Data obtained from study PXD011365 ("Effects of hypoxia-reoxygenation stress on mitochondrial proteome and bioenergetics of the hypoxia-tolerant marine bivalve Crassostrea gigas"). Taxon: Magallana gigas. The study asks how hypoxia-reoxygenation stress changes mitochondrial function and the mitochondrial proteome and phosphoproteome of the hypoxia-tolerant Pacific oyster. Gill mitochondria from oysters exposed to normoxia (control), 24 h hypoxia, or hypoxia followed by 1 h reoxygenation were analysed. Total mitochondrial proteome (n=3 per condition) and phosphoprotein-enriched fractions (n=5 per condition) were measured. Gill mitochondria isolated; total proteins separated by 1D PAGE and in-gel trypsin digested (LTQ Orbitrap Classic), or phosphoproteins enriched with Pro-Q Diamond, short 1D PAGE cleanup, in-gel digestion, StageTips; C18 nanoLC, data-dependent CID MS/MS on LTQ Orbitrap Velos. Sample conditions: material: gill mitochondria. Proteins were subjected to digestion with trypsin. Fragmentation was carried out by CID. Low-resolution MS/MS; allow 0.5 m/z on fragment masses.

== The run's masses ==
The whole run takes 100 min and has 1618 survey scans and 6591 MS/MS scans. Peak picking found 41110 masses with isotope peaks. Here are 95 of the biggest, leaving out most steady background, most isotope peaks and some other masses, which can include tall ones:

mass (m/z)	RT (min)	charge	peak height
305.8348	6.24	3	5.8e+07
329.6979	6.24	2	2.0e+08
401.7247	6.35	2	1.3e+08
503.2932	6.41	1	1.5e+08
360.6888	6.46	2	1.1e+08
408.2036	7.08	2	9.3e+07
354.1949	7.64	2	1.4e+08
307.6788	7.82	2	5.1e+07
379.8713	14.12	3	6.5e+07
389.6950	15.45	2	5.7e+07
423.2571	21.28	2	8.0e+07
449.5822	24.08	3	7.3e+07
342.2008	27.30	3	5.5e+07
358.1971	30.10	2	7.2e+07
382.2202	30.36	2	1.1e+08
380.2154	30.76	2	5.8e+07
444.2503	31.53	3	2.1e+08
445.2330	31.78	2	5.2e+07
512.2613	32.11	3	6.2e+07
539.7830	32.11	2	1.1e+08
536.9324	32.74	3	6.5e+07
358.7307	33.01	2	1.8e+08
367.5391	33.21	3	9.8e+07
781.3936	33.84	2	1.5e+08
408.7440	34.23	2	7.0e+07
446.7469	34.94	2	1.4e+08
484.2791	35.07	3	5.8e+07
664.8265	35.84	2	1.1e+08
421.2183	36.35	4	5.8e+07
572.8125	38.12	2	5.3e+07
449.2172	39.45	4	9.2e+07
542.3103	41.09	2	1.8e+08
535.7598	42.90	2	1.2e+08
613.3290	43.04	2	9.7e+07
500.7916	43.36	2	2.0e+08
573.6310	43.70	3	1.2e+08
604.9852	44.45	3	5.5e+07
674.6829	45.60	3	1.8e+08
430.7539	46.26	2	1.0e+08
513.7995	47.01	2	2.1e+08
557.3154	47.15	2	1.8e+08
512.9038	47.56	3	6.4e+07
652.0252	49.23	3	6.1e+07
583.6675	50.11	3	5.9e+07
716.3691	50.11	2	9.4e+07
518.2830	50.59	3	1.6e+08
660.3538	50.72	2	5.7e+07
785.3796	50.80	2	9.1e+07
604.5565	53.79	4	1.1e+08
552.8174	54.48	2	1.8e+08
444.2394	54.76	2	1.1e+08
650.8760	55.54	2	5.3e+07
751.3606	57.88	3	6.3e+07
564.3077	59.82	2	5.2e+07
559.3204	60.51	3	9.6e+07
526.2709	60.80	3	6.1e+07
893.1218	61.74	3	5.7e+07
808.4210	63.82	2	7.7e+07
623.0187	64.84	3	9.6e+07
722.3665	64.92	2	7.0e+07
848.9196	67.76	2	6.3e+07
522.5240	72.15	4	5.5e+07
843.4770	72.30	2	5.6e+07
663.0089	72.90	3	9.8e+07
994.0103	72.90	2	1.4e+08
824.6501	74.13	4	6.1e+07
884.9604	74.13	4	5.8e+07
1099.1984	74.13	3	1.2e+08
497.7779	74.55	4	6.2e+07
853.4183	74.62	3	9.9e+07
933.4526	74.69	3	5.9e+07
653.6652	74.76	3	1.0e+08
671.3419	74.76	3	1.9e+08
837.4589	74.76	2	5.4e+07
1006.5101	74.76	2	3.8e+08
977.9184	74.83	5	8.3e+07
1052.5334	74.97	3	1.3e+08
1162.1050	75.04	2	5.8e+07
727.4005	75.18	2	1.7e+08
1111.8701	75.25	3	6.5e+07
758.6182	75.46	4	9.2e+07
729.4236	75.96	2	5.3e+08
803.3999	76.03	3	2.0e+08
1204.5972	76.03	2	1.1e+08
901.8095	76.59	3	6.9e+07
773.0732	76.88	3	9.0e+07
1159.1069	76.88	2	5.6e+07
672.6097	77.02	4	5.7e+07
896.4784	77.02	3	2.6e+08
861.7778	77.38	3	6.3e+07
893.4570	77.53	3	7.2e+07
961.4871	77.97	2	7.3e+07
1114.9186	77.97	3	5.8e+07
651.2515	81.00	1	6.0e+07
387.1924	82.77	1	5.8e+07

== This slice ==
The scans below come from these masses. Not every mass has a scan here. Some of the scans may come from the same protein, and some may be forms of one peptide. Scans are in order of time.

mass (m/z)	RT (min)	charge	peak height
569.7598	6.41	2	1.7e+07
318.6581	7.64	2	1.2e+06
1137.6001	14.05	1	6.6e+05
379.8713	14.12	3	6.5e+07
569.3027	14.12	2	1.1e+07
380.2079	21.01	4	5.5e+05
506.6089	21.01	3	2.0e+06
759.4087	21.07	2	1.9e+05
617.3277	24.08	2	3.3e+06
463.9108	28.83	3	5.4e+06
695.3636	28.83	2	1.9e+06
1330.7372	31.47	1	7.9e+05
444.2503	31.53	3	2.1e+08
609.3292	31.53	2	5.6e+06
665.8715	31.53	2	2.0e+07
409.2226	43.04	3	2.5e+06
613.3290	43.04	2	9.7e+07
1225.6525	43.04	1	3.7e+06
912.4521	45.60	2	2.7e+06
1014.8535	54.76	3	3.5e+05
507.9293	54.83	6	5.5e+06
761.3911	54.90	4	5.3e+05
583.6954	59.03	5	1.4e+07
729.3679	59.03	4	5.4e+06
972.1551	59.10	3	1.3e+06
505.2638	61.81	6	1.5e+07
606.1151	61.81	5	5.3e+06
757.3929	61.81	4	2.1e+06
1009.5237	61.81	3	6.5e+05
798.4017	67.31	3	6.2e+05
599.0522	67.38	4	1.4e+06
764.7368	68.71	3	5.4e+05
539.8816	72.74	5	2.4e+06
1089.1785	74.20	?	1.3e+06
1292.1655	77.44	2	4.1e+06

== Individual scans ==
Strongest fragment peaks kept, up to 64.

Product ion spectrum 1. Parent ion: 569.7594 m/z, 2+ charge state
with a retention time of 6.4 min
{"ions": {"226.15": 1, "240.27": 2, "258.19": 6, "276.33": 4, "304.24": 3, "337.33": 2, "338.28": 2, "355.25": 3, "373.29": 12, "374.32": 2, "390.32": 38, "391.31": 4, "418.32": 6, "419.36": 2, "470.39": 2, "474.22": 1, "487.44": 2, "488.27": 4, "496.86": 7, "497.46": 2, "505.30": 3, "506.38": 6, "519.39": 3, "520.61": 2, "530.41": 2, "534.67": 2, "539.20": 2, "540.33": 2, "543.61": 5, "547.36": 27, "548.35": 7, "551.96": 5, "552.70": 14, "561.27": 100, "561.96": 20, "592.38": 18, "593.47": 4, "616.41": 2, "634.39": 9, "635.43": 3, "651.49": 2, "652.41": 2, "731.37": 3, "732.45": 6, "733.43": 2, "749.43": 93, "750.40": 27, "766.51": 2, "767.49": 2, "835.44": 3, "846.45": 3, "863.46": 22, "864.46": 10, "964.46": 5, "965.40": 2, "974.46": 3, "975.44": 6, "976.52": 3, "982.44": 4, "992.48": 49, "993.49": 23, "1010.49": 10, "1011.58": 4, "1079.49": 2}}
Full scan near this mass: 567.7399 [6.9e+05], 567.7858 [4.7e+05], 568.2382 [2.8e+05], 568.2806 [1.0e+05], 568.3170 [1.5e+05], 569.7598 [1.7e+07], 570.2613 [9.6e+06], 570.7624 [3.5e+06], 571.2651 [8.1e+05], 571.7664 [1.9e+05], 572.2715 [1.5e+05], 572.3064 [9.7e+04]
Ranked matches:
1. RFNESDNEK 0.99
Protein: ATP synthase subunit alpha (CGI_10024501, K1R6Z7, Magallana gigas)
Identified fragments: {"y4": 505.30, "y5": 592.38, "y8": 982.44, "b2": 304.24, "b3": 418.32, "b4": 547.36, "b5": 634.39, "b6": 749.43, "b7": 863.46, "b8": 992.48, "y2-H2O": 258.19, "y3-NH3": 373.29, "y4-NH3": 488.27, "b5-H2O": 616.41, "b6-H2O": 731.37, "b6-NH3": 732.45, "b7-NH3": 846.45, "b8-H2O": 974.46, "b8-NH3": 975.44, "a4": 519.39, "y3 or a3": 390.32, "y3-NH3 isotope": 374.32, "b3 isotope": 419.36, "b4 isotope": 548.35, "y5 isotope": 593.47, "b5 isotope": 635.43, "b6-NH3 isotope": 733.43, "b6 isotope": 750.40, "b7 isotope": 864.46, "b8-NH3 isotope": 976.52, "b8 isotope": 993.49}

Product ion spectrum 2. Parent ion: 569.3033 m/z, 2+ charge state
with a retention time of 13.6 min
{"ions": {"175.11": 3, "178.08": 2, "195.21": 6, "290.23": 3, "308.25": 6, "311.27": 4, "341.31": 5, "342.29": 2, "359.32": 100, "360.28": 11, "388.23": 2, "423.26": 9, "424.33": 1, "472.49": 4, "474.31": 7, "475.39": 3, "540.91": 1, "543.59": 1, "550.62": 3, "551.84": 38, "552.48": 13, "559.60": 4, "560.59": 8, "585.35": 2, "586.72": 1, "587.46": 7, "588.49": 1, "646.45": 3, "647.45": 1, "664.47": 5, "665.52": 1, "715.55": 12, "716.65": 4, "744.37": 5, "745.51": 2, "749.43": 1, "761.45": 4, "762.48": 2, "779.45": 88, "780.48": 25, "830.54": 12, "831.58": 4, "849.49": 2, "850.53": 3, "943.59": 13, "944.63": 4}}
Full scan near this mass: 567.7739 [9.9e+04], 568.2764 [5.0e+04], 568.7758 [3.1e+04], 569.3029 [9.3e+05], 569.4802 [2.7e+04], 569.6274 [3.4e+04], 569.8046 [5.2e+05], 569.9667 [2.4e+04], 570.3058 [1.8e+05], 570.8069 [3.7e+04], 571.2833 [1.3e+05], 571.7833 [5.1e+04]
Ranked matches:
1. GHLDKIDPSR 0.99
Protein: ATP synthase subunit alpha (CGI_10024501, K1R6Z7, Magallana gigas)
Identified fragments: {"y1": 175.11, "y3": 359.32, "y4": 474.31, "y5": 587.46, "y6": 715.55, "y7": 830.54, "y8": 943.59, "y8++": 472.49, "b2": 195.21, "b3": 308.25, "b4": 423.26, "b6": 664.47, "b7": 779.45, "y3-H2O": 341.31, "b3-H2O": 290.23, "b6-H2O": 646.45, "b7-H2O": 761.45, "p-H2O++": 560.59, "y3 isotope": 360.28, "b4 isotope": 424.33, "y4 isotope": 475.39, "y5 isotope": 588.49, "b6 isotope": 665.52, "y6 isotope": 716.65, "b7 isotope": 780.48, "y7 isotope": 831.58, "y8 isotope": 944.63}

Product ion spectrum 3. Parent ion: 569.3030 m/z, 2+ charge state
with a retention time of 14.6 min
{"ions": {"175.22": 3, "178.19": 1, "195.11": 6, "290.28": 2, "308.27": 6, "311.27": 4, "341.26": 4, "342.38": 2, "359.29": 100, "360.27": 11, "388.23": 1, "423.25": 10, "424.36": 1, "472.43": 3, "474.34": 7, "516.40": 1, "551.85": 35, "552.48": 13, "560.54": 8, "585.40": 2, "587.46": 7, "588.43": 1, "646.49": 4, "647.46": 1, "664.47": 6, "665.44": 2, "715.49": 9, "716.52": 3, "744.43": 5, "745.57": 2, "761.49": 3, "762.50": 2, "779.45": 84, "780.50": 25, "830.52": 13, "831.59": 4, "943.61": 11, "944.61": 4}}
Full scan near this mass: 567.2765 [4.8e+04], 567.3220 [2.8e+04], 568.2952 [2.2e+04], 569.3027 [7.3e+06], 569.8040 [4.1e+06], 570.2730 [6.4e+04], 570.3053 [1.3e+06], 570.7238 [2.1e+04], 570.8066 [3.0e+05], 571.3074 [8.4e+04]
Same precursor as scan 2. The peaks in common include scan 2's y1, y3, y4, y5, y6, y7, y8 and y8++.
Ranked matches:
1. GHLDKIDPSR 0.99
Protein: ATP synthase subunit alpha (CGI_10024501, K1R6Z7, Magallana gigas)
Identified fragments: {"y1": 175.22, "y3": 359.29, "y4": 474.34, "y5": 587.46, "y6": 715.49, "y7": 830.52, "y8": 943.61, "y8++": 472.43, "b2": 195.11, "b3": 308.27, "b4": 423.25, "b6": 664.47, "b7": 779.45, "y3-H2O": 341.26, "b3-H2O": 290.28, "b6-H2O": 646.49, "b7-H2O": 761.49, "p-H2O++": 560.54, "y3 isotope": 360.27, "b4 isotope": 424.36, "y5 isotope": 588.43, "b6 isotope": 665.44, "y6 isotope": 716.52, "b7 isotope": 780.50, "y7 isotope": 831.59, "y8 isotope": 944.61}

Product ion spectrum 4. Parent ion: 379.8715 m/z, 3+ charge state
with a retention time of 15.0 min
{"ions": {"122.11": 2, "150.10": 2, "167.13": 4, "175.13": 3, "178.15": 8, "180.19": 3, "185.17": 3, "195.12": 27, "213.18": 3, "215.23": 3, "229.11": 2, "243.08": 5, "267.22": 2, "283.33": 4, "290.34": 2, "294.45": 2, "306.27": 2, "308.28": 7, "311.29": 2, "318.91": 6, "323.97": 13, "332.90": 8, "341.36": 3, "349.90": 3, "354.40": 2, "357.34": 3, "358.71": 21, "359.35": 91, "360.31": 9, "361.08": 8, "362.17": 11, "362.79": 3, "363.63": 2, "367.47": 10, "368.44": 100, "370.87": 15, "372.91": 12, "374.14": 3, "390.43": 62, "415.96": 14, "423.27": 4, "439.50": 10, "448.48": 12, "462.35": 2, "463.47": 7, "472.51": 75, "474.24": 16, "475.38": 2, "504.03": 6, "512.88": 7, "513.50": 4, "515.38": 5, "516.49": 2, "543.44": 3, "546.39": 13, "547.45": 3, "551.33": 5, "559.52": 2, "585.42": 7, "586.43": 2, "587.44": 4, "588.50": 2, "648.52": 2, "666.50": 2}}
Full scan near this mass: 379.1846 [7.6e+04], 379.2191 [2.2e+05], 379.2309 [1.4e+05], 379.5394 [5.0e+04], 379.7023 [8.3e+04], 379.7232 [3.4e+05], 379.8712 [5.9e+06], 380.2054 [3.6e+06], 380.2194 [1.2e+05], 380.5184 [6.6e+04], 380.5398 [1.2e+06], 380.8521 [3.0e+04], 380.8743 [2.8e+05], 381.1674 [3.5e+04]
Same neutral mass as scan 2, in a different charge state. The peaks in common include scan 2's b2, b3, b4, y1, y3, y4, y5 and y8++.
Ranked matches:
1. GHLDKIDPSR 0.99
Protein: ATP synthase subunit alpha (CGI_10024501, K1R6Z7, Magallana gigas)
Identified fragments: {"y1": 175.13, "y3": 359.35, "y4": 474.24, "y5": 587.44, "y7++": 415.96, "y8++": 472.51, "b2": 195.12, "b3": 308.28, "b4": 423.27, "b5": 551.33, "b6++": 332.90, "b7++": 390.43, "b6-H2O++": 323.97, "a2": 167.13, "y3 isotope": 360.31, "y4 isotope": 475.38, "y5 isotope": 588.50}

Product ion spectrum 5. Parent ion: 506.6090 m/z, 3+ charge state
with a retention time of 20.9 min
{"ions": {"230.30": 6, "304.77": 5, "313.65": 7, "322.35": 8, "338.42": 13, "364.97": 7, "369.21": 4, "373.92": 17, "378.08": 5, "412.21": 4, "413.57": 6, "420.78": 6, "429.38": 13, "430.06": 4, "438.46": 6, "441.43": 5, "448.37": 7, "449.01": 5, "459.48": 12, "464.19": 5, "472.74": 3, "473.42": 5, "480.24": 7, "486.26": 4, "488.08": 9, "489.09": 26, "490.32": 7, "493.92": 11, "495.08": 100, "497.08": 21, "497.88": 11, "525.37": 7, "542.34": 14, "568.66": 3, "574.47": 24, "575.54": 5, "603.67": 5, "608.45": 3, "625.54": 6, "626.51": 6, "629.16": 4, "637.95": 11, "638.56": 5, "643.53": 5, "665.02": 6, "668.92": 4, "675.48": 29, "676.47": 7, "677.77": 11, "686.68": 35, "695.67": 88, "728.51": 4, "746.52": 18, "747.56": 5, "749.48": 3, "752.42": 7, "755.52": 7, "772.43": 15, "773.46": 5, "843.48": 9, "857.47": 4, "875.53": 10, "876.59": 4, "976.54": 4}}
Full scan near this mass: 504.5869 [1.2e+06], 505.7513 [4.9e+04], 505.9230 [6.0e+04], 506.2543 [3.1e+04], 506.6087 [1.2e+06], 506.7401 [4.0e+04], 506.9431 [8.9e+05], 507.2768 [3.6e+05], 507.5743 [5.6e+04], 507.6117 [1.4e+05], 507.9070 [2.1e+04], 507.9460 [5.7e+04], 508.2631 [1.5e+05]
Ranked matches:
1. KDGQITEATDAKLK 0.99
Protein: ATP synthase subunit alpha (CGI_10024501, K1R6Z7, Magallana gigas)
Identified fragments: {"y4": 459.48, "y5": 574.47, "y6": 675.48, "y6++": 338.42, "y7": 746.52, "y7++": 373.92, "y8": 875.53, "y8++": 438.46, "y9": 976.54, "y9++": 489.09, "y12++": 637.95, "y13++": 695.67, "b4": 429.38, "b5": 542.34, "b6": 643.53, "b7": 772.43, "b8": 843.48, "b13++": 686.68, "y4-H2O": 441.43, "y7-H2O": 728.51, "b4-NH3": 412.21, "b5-NH3": 525.37, "y5 isotope": 575.54, "y6 isotope": 676.47, "y7 isotope": 747.56, "b7 isotope": 773.46, "y8 isotope": 876.59}

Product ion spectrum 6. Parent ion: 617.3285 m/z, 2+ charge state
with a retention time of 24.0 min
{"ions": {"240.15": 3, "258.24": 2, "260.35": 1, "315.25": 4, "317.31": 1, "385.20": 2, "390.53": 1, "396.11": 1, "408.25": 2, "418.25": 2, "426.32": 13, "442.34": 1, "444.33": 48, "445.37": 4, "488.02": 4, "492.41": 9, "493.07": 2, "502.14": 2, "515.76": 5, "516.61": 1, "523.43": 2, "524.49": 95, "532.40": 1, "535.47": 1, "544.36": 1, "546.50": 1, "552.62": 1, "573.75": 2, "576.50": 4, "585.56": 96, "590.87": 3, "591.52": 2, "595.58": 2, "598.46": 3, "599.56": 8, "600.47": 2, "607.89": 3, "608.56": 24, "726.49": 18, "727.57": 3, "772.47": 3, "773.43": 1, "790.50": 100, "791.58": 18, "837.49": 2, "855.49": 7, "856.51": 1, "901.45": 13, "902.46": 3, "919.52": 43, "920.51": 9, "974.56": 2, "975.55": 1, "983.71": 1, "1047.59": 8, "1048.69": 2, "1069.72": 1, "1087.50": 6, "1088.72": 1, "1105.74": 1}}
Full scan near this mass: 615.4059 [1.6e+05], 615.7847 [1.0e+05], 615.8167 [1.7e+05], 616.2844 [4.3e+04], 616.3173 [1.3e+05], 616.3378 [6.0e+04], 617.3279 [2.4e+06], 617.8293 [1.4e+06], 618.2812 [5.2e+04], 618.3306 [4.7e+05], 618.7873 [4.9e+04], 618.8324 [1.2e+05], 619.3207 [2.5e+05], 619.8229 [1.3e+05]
Ranked matches:
1. SVKEPM[Oxidation]QTGIK 0.99
Protein: ATP synthase subunit alpha (CGI_10024501, K1R6Z7, Magallana gigas)
Identified fragments: {"y3": 317.31, "y4": 418.25, "y7": 790.50, "y8": 919.52, "y9": 1047.59, "y9++": 524.49, "b3": 315.25, "b4": 444.33, "b9": 974.56, "b10": 1087.50, "y7-H2O": 772.47, "y8-H2O": 901.45, "b4-H2O": 426.32, "p-H2O++": 608.56, "b4 isotope": 445.37, "y7 isotope": 791.58, "y8 isotope": 920.51, "b9 isotope": 975.55, "y9 isotope": 1048.69}

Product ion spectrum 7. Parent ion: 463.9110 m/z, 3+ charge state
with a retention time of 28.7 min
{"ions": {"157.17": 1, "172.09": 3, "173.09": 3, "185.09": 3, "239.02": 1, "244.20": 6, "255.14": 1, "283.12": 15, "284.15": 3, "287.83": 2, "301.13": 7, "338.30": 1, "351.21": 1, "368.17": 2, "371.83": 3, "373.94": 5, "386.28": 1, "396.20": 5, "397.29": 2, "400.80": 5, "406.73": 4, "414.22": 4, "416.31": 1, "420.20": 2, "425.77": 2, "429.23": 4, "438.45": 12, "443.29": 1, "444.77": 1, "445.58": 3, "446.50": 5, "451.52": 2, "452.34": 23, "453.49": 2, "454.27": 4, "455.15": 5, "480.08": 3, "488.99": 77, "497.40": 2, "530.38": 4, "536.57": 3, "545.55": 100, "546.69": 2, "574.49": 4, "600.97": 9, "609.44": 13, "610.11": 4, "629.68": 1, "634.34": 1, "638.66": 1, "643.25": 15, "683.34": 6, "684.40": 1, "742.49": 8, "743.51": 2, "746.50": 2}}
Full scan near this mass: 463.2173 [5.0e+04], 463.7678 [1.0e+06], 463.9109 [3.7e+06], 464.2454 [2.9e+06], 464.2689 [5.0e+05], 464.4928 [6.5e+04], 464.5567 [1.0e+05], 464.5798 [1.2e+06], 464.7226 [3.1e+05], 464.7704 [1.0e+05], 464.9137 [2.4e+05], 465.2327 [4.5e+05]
Relative to scan 5, the neutral mass is about 128.09 Da lighter. Recurring here: scan 5's y5, y7++, y8++ and y9++. Shifted by that mass: that scan's b4 to 301.13 (b3 here), b5 to 414.22 (b4 here).
Ranked matches:
1. DGQITEATDAKLK 0.99
Protein: ATP synthase subunit alpha (CGI_10024501, K1R6Z7, Magallana gigas)
Identified fragments: {"y5": 574.49, "y7++": 373.94, "y8++": 438.45, "y9++": 488.99, "y10++": 545.55, "y11++": 609.44, "b2": 173.09, "b3": 301.13, "b4": 414.22, "b3-H2O": 283.12, "b4-H2O": 396.20}

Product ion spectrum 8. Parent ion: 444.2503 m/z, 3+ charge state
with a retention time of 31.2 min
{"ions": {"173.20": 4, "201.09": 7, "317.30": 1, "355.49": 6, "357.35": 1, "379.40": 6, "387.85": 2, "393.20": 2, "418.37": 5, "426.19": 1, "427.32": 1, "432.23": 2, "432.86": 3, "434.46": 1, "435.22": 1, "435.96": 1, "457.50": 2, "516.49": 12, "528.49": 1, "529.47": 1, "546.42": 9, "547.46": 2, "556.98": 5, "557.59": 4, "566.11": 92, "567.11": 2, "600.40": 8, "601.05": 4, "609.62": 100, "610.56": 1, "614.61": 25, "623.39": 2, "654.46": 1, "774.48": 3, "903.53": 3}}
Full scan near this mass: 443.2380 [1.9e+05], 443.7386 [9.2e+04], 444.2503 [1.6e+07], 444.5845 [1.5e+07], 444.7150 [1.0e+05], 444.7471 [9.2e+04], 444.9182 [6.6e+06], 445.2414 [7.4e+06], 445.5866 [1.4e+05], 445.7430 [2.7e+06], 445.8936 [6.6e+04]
Ranked matches:
1. ISVKEPMQTGIK 0.99
Protein: ATP synthase subunit alpha (CGI_10024501, K1R6Z7, Magallana gigas)
Identified fragments: {"y4": 418.37, "y5": 546.42, "y7": 774.48, "y7++": 387.85, "y8": 903.53, "y9++": 516.49, "y10++": 566.11, "y11++": 609.62, "b2": 201.09, "b6": 654.46, "b7++": 393.20, "y10-H2O++": 556.98, "y11-H2O++": 600.40, "a2": 173.20, "y5 isotope": 547.46}

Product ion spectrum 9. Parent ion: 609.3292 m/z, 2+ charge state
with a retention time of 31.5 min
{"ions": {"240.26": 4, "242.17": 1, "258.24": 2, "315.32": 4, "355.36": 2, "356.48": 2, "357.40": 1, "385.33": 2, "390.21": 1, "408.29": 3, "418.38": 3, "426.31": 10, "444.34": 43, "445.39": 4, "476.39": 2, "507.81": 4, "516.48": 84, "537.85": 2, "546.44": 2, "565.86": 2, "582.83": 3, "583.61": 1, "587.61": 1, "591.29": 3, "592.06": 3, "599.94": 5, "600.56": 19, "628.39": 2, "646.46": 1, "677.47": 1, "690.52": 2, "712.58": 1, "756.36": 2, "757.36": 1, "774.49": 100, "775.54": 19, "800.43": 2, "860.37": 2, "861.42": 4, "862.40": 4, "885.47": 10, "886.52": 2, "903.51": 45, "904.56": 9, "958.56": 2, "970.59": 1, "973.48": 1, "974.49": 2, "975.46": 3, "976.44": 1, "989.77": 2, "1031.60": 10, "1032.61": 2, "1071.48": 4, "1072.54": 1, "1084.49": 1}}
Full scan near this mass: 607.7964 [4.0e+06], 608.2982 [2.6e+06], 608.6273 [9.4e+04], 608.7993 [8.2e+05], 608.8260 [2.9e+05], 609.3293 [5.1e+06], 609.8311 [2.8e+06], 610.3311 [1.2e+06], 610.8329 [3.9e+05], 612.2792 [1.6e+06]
Relative to scan 6, the neutral mass is about 16.00 Da lighter. Recurring here: that scan's b3, b4 and y4. Shifted by that mass: that scan's b9 to 958.56, b10 to 1071.48, y7 to 774.49, y8 to 903.51, y9 to 1031.60.
Ranked matches:
1. SVKEPMQTGIK 0.99
Protein: ATP synthase subunit alpha (CGI_10024501, K1R6Z7, Magallana gigas)
Identified fragments: {"y4": 418.38, "y7": 774.49, "y8": 903.51, "y9": 1031.60, "y9++": 516.48, "b3": 315.32, "b4": 444.34, "b9": 958.56, "b10": 1071.48, "y8-H2O": 885.47, "b4-H2O": 426.31, "p-H2O++": 600.56, "b4 isotope": 445.39, "y7 isotope": 775.54, "y8 isotope": 904.56, "y9 isotope": 1032.61, "b10 isotope": 1072.54}

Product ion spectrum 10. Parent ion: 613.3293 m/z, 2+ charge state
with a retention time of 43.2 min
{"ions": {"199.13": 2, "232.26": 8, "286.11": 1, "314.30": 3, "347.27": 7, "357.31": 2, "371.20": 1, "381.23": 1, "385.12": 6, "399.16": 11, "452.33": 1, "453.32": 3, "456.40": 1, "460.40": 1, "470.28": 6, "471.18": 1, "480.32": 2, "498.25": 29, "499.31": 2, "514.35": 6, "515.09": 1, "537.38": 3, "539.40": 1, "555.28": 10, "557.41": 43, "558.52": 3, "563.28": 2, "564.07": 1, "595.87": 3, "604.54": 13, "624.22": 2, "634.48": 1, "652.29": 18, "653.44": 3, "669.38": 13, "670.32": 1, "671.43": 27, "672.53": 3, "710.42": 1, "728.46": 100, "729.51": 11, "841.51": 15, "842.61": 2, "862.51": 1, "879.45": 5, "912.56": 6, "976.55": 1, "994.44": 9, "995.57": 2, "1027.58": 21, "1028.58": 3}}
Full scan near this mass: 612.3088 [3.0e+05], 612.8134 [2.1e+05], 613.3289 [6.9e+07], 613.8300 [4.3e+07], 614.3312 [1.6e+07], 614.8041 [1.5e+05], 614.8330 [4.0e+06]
Ranked matches:
1. VVDALGNPIDGR 0.99
Protein: ATP synthase subunit alpha (CGI_10024501, K1R6Z7, Magallana gigas)
Identified fragments: {"y2": 232.26, "y3": 347.27, "y5": 557.41, "y6": 671.43, "y7": 728.46, "y8": 841.51, "y9": 912.56, "y10": 1027.58, "y10++": 514.35, "b3": 314.30, "b4": 385.12, "b5": 498.25, "b6": 555.28, "b7": 669.38, "b9": 879.45, "b10": 994.44, "b5-H2O": 480.32, "b6-H2O": 537.38, "b7-NH3": 652.29, "a5": 470.28, "p-H2O++": 604.54, "b5 isotope": 499.31, "y5 isotope": 558.52, "b7 isotope": 670.32, "y6 isotope": 672.53, "y7 isotope": 729.51, "y8 isotope": 842.61, "b10 isotope": 995.57, "y10 isotope": 1028.58}

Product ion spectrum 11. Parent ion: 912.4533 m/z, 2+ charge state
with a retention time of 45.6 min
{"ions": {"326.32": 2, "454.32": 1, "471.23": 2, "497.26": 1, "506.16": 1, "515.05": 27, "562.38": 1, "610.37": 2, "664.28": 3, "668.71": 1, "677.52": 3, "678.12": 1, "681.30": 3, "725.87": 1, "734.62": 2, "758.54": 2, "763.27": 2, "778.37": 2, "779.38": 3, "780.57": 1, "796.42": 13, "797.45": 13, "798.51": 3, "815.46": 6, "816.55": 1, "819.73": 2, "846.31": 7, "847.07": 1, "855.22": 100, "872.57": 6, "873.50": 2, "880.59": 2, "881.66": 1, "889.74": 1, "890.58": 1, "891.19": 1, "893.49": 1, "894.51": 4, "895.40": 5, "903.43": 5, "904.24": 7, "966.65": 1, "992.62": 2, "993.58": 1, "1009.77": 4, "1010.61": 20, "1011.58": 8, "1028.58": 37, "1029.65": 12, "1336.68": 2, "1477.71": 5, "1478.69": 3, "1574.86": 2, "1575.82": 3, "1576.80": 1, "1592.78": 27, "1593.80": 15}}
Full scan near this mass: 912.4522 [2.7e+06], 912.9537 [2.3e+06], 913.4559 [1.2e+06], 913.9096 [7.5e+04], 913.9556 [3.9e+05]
Ranked matches:
1. DALGNPIDGRGPVNTDGR 0.99
Protein: ATP synthase subunit alpha (CGI_10024501, K1R6Z7, Magallana gigas)
Identified fragments: {"y8": 815.46, "y10": 1028.58, "y10++": 515.05, "y13++": 677.52, "y16++": 819.73, "y17++": 855.22, "b5": 471.23, "b7": 681.30, "b8": 796.42, "b15": 1477.71, "b16": 1592.78, "y10-H2O": 1010.61, "b7-NH3": 664.28, "b8-H2O": 778.37, "b8-NH3": 779.38, "b16-H2O": 1574.86, "b16-NH3": 1575.82, "p-H2O++": 903.43, "b8-NH3 isotope": 780.57, "y8 isotope": 816.55, "y10 isotope": 1029.65, "b15 isotope": 1478.69, "b16-NH3 isotope": 1576.80, "b16 isotope": 1593.80}

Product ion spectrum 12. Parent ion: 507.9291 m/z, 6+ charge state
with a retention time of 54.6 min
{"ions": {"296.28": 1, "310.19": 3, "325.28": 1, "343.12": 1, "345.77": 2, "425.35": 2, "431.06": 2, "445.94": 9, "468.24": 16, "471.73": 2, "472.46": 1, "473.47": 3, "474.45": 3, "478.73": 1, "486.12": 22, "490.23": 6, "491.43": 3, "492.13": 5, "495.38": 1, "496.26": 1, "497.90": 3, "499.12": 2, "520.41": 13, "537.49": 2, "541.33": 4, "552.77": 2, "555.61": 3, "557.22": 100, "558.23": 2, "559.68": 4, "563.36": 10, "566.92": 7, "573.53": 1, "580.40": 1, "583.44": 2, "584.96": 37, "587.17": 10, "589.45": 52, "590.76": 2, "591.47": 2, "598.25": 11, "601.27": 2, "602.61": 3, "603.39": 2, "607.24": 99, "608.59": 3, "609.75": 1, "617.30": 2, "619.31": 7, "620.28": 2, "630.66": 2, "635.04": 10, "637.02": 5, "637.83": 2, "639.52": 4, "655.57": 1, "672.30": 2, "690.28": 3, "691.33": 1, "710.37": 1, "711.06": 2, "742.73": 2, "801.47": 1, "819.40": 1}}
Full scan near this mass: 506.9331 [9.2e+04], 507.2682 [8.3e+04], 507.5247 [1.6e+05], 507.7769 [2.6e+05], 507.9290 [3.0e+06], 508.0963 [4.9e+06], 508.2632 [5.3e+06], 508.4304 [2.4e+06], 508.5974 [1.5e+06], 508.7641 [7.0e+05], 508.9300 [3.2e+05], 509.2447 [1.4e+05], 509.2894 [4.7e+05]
Ranked matches:
1. ITQFEAEFLDHVKGHQQEM[Oxidation]LTQIRK 0.90
Protein: ATP synthase subunit alpha (CGI_10024501, K1R6Z7, Magallana gigas)
Identified fragments: {"b4": 490.23, "b5": 619.31, "b6": 690.28, "b13+++": 520.41, "b15+++": 584.96, "b5 isotope": 620.28, "b6 isotope": 691.33}

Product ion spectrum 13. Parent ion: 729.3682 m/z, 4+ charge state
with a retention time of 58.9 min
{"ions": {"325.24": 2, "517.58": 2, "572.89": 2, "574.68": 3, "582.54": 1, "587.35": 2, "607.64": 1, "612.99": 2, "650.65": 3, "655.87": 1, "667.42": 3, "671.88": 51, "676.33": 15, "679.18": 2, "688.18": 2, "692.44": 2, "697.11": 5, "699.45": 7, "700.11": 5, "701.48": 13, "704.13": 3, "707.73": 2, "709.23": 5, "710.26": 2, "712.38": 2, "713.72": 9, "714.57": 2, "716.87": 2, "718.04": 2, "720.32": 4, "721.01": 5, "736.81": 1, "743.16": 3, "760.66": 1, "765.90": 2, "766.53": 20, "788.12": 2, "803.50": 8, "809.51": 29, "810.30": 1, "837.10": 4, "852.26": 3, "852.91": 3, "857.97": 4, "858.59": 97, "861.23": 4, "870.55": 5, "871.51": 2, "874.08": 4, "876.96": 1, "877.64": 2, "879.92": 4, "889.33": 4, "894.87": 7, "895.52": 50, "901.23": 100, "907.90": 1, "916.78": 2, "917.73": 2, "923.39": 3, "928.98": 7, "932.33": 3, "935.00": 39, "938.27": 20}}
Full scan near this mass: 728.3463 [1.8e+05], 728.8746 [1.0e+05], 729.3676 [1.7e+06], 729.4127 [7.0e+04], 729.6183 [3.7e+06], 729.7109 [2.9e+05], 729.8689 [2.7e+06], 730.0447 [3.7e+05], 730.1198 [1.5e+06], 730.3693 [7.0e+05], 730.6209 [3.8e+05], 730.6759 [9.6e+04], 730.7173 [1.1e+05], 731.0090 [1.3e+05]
Ranked matches:
1. ITQFEAEFLDHVKGHQQEM[Oxidation]LTQIR 0.99
Protein: ATP synthase subunit alpha (CGI_10024501, K1R6Z7, Magallana gigas)
Identified fragments: {"y12++": 743.16, "y14++": 861.23, "y19+++": 766.53, "y20+++": 809.51, "y21+++": 858.59, "y22+++": 901.23, "b18+++": 713.72, "y20-H2O+++ or y20-NH3+++": 803.50}

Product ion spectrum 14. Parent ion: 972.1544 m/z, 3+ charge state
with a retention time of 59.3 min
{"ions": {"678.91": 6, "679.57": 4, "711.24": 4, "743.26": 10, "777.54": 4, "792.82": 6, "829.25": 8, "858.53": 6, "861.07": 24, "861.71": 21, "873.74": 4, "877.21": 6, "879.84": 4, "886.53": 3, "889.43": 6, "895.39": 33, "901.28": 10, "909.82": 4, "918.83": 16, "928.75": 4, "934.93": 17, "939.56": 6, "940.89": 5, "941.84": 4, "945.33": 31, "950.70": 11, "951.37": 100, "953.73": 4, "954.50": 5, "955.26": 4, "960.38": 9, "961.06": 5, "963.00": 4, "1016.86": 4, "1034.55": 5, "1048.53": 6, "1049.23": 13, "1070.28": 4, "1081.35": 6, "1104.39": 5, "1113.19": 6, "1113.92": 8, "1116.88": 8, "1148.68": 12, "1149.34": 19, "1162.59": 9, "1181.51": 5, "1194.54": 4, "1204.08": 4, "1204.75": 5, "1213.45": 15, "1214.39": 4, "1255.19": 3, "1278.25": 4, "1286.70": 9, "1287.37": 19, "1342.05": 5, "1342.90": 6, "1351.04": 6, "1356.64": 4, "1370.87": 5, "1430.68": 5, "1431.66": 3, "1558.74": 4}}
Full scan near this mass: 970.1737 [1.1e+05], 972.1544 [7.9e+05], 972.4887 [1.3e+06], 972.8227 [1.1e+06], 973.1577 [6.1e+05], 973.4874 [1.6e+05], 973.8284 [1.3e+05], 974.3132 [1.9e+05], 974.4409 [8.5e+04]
Ranked matches:
1. ITQFEAEFLDHVKGHQQEM[Oxidation]LTQIR 0.99
Protein: ATP synthase subunit alpha (CGI_10024501, K1R6Z7, Magallana gigas)
Identified fragments: {"y6": 777.54, "y8": 1034.55, "y9": 1162.59, "y11": 1356.64, "y12++": 743.26, "y14++": 861.07, "y15++": 918.83, "y17++": 1048.53, "y18++": 1113.19, "y19++": 1148.68, "y20++": 1213.45, "y21++": 1286.70, "b10": 1194.54, "b12": 1430.68, "b13": 1558.74, "b23++": 1370.87, "y7-NH3": 889.43, "b12 isotope": 1431.66}

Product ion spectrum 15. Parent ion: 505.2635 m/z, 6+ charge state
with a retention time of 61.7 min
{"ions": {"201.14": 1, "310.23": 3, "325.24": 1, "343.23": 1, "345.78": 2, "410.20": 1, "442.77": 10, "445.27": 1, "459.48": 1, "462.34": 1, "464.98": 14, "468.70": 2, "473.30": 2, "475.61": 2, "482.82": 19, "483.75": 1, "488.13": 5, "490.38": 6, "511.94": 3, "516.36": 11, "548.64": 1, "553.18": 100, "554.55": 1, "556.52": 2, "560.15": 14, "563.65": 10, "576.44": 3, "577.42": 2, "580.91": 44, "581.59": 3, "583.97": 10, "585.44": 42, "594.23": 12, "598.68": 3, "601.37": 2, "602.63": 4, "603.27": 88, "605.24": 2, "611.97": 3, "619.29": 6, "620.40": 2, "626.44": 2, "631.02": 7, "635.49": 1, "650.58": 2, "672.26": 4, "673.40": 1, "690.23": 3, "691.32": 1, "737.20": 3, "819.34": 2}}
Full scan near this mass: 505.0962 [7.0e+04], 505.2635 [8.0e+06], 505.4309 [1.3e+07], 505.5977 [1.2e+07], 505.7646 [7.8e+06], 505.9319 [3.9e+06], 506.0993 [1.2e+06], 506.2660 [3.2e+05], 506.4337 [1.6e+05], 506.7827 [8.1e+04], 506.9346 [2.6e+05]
Compared with scan 12, this peptide measures about 15.99 Da lighter. The peaks in common include that scan's b5, b6 and b15+++.
Ranked matches:
1. ITQFEAEFLDHVKGHQQEMLTQIRK 0.90
Protein: ATP synthase subunit alpha (CGI_10024501, K1R6Z7, Magallana gigas)
Identified fragments: {"b5": 619.29, "b6": 690.23, "b15+++": 585.44, "y14-H2O+++": 560.15, "b4-NH3": 473.30, "b5-H2O": 601.37, "b6-H2O": 672.26, "b5 isotope": 620.40, "b6-H2O isotope": 673.40, "b6 isotope": 691.32}

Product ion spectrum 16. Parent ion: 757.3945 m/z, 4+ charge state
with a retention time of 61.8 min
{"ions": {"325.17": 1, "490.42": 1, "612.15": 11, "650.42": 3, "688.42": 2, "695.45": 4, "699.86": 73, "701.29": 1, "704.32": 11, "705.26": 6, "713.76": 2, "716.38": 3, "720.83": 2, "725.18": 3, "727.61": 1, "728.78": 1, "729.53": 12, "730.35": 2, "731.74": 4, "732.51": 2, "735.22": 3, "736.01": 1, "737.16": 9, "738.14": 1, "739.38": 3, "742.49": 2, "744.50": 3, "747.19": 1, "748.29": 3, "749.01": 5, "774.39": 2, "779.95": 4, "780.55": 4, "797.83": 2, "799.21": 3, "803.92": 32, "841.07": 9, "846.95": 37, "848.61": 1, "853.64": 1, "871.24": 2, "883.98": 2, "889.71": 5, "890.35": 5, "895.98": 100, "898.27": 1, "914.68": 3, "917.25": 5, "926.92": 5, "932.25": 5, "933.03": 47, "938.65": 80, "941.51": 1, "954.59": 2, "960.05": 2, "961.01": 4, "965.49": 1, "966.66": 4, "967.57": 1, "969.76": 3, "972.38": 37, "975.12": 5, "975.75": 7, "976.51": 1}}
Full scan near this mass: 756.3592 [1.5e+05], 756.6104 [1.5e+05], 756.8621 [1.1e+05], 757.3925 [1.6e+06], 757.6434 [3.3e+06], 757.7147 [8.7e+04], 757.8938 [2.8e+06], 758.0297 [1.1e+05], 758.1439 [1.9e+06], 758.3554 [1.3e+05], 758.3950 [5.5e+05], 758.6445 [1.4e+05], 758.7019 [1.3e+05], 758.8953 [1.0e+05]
Ranked matches:
1. ITQFEAEFLDHVKGHQQEMLTQIRK 0.90
Protein: ATP synthase subunit alpha (CGI_10024501, K1R6Z7, Magallana gigas)
Identified fragments: {"y15++": 917.25, "y15+++": 612.15, "y18+++": 737.16, "y20+++": 803.92}

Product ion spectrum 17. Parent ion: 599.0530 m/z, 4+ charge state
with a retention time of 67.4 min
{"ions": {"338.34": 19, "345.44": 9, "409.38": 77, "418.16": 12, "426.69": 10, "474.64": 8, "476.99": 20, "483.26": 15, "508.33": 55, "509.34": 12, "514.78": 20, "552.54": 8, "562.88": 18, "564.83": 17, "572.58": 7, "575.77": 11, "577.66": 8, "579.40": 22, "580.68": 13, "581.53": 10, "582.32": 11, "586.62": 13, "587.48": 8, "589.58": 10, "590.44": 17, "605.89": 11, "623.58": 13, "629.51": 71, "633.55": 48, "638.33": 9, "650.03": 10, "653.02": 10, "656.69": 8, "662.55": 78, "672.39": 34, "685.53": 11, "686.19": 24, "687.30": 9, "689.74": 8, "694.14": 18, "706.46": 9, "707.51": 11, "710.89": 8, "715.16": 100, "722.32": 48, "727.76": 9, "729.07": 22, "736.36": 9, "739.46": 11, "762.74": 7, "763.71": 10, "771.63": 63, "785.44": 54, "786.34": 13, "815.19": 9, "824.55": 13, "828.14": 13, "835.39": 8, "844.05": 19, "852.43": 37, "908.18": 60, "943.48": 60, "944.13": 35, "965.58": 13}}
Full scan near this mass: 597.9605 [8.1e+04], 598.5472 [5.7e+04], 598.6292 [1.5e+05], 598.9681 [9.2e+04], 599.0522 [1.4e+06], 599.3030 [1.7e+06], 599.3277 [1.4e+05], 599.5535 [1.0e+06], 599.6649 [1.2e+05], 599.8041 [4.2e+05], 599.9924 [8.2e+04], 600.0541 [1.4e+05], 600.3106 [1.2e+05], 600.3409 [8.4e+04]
Ranked matches:
1. DNGMHALIIYDDLSKQAVAYR 0.99
Protein: ATP synthase subunit alpha (CGI_10024501, K1R6Z7, Magallana gigas)
Identified fragments: {"y2": 338.34, "y3": 409.38, "y4": 508.33, "y5": 579.40, "y6": 707.51, "y11++": 633.55, "y12++": 715.16, "y13++": 771.63, "y14++": 828.14, "y14+++": 552.54, "b4": 418.16, "b7": 739.46, "b8": 852.43, "b9": 965.58, "b10++": 564.83, "b13++": 736.36, "b15++": 844.05, "b16++": 908.18, "b17++": 943.48, "b17+++": 629.51, "b18+++": 662.55, "y19+++ or b7-NH3": 722.32, "y4 isotope": 509.34}

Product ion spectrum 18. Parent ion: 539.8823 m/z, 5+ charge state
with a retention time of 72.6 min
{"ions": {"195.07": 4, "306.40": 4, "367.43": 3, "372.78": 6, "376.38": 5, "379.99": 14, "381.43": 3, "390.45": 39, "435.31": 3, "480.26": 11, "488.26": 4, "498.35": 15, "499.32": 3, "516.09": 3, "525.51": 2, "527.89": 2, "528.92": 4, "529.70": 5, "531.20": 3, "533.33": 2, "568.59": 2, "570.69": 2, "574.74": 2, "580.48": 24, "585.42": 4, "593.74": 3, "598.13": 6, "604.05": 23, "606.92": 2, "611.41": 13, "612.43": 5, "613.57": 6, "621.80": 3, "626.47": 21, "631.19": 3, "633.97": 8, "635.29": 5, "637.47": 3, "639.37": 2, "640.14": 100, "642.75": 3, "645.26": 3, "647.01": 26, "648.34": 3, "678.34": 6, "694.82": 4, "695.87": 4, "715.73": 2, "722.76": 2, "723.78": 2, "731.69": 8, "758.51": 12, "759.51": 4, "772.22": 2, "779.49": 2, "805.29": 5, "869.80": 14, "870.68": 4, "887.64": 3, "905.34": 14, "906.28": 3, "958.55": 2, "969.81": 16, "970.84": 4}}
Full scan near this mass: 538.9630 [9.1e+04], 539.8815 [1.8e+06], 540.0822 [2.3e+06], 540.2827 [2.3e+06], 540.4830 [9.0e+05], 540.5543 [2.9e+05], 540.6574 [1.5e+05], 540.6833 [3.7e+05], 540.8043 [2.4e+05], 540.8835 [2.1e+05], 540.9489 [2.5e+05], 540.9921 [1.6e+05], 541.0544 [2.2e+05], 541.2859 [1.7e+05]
Ranked matches:
1. GHLDKIDPSRITQFEAEFLDHVK 0.99
Protein: ATP synthase subunit alpha (CGI_10024501, K1R6Z7, Magallana gigas)
Identified fragments: {"y4": 498.35, "y5": 611.41, "y6": 758.51, "y6++": 379.99, "y7": 887.64, "y8": 958.55, "y16+++": 640.14, "b2": 195.07, "b7": 779.49, "b7++": 390.45, "b15++": 869.80, "b16++": 905.34, "b16+++": 604.05, "b17++": 969.81, "b17+++": 647.01, "y16-H2O+++": 633.97, "b5-H2O": 533.33, "y4 isotope": 499.32, "y5 isotope": 612.43, "y6 isotope": 759.51}

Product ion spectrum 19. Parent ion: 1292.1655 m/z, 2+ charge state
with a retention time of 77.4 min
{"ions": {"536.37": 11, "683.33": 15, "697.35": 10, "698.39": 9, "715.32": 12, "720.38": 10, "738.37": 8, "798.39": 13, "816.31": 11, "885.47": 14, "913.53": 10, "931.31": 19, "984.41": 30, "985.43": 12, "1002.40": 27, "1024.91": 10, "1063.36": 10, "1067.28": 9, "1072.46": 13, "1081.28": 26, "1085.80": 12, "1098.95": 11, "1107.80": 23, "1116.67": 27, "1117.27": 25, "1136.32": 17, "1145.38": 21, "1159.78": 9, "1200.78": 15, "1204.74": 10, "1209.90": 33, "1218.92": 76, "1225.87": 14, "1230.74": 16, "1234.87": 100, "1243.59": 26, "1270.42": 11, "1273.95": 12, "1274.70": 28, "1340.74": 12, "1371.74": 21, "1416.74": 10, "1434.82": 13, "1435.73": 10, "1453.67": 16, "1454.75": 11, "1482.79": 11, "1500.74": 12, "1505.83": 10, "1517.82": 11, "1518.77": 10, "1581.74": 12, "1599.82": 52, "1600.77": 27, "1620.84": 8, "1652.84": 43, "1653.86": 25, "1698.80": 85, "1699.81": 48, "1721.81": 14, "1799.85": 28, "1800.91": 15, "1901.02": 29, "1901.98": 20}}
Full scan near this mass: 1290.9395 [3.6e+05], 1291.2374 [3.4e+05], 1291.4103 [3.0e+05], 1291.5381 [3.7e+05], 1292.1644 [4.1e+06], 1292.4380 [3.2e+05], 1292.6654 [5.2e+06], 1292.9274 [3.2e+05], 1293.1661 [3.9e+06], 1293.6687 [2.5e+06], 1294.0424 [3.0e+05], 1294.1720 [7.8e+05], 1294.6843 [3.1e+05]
Ranked matches:
1. DGQITEATDAKLKEVVTTFLAGFE 0.99
Protein: ATP synthase subunit alpha (CGI_10024501, K1R6Z7, Magallana gigas)
Identified fragments: {"y6": 683.33, "y8": 885.47, "y9": 984.41, "y12": 1340.74, "y13": 1453.67, "y15": 1652.84, "y23++": 1234.87, "b7": 715.32, "b8": 816.31, "b9": 931.31, "b10": 1002.40, "b12": 1243.59, "b13": 1371.74, "b14": 1500.74, "b15": 1599.82, "b16": 1698.80, "b17": 1799.85, "b18": 1901.02, "b21++": 1116.67, "b23++": 1218.92, "y14 or b15-H2O": 1581.74, "y13 isotope": 1454.75, "b15 isotope": 1600.77, "y15 isotope": 1653.86, "b16 isotope": 1699.81, "b17 isotope": 1800.91, "b18 isotope": 1901.98}

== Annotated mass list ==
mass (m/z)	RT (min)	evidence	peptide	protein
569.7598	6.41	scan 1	RFNESDNEK	ATP synthase subunit alpha (K1R6Z7)
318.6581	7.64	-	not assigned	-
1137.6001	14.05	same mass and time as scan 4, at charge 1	GHLDKIDPSR	ATP synthase subunit alpha (K1R6Z7)
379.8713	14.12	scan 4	GHLDKIDPSR	ATP synthase subunit alpha (K1R6Z7)
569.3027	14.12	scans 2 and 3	GHLDKIDPSR	ATP synthase subunit alpha (K1R6Z7)
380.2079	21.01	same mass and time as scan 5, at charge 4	KDGQITEATDAKLK	ATP synthase subunit alpha (K1R6Z7)
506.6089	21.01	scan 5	KDGQITEATDAKLK	ATP synthase subunit alpha (K1R6Z7)
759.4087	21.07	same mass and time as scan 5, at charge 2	KDGQITEATDAKLK	ATP synthase subunit alpha (K1R6Z7)
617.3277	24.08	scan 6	SVKEPM[Oxidation]QTGIK	ATP synthase subunit alpha (K1R6Z7)
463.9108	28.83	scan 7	DGQITEATDAKLK	ATP synthase subunit alpha (K1R6Z7)
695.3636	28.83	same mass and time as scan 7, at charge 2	DGQITEATDAKLK	ATP synthase subunit alpha (K1R6Z7)
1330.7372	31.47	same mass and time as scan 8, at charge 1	ISVKEPMQTGIK	ATP synthase subunit alpha (K1R6Z7)
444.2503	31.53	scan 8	ISVKEPMQTGIK	ATP synthase subunit alpha (K1R6Z7)
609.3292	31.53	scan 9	SVKEPMQTGIK	ATP synthase subunit alpha (K1R6Z7)
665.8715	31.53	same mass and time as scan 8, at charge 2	ISVKEPMQTGIK	ATP synthase subunit alpha (K1R6Z7)
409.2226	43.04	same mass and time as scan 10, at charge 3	VVDALGNPIDGR	ATP synthase subunit alpha (K1R6Z7)
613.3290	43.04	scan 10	VVDALGNPIDGR	ATP synthase subunit alpha (K1R6Z7)
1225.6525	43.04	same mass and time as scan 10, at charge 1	VVDALGNPIDGR	ATP synthase subunit alpha (K1R6Z7)
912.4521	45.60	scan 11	DALGNPIDGRGPVNTDGR	ATP synthase subunit alpha (K1R6Z7)
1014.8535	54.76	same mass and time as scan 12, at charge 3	ITQFEAEFLDHVKGHQQEM[Oxidation]LTQIRK	ATP synthase subunit alpha (K1R6Z7)
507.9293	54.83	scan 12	ITQFEAEFLDHVKGHQQEM[Oxidation]LTQIRK	ATP synthase subunit alpha (K1R6Z7)
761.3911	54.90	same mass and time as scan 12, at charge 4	ITQFEAEFLDHVKGHQQEM[Oxidation]LTQIRK	ATP synthase subunit alpha (K1R6Z7)
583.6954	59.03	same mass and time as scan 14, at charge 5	ITQFEAEFLDHVKGHQQEM[Oxidation]LTQIR	ATP synthase subunit alpha (K1R6Z7)
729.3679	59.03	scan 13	ITQFEAEFLDHVKGHQQEM[Oxidation]LTQIR	ATP synthase subunit alpha (K1R6Z7)
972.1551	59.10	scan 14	ITQFEAEFLDHVKGHQQEM[Oxidation]LTQIR	ATP synthase subunit alpha (K1R6Z7)
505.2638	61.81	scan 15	ITQFEAEFLDHVKGHQQEMLTQIRK	ATP synthase subunit alpha (K1R6Z7)
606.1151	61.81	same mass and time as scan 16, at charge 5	ITQFEAEFLDHVKGHQQEMLTQIRK	ATP synthase subunit alpha (K1R6Z7)
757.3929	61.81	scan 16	ITQFEAEFLDHVKGHQQEMLTQIRK	ATP synthase subunit alpha (K1R6Z7)
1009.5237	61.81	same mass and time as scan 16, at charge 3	ITQFEAEFLDHVKGHQQEMLTQIRK	ATP synthase subunit alpha (K1R6Z7)
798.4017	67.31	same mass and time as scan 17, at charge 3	DNGMHALIIYDDLSKQAVAYR	ATP synthase subunit alpha (K1R6Z7)
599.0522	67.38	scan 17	DNGMHALIIYDDLSKQAVAYR	ATP synthase subunit alpha (K1R6Z7)
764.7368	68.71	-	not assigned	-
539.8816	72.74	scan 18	GHLDKIDPSRITQFEAEFLDHVK	ATP synthase subunit alpha (K1R6Z7)
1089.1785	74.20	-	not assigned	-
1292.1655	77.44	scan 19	DGQITEATDAKLKEVVTTFLAGFE	ATP synthase subunit alpha (K1R6Z7)

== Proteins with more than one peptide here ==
- Scans 1, 2, 3, 4, 5, 6, 7, 8, 9, 10, 11, 12, 13, 14, 15, 16, 17, 18 and 19: 13 peptides of ATP synthase subunit alpha (CGI_10024501, K1R6Z7, Magallana gigas). These scans cover residues 151-170, 184-195, 232-240, 303-323 and 495-553 of its 553 residues.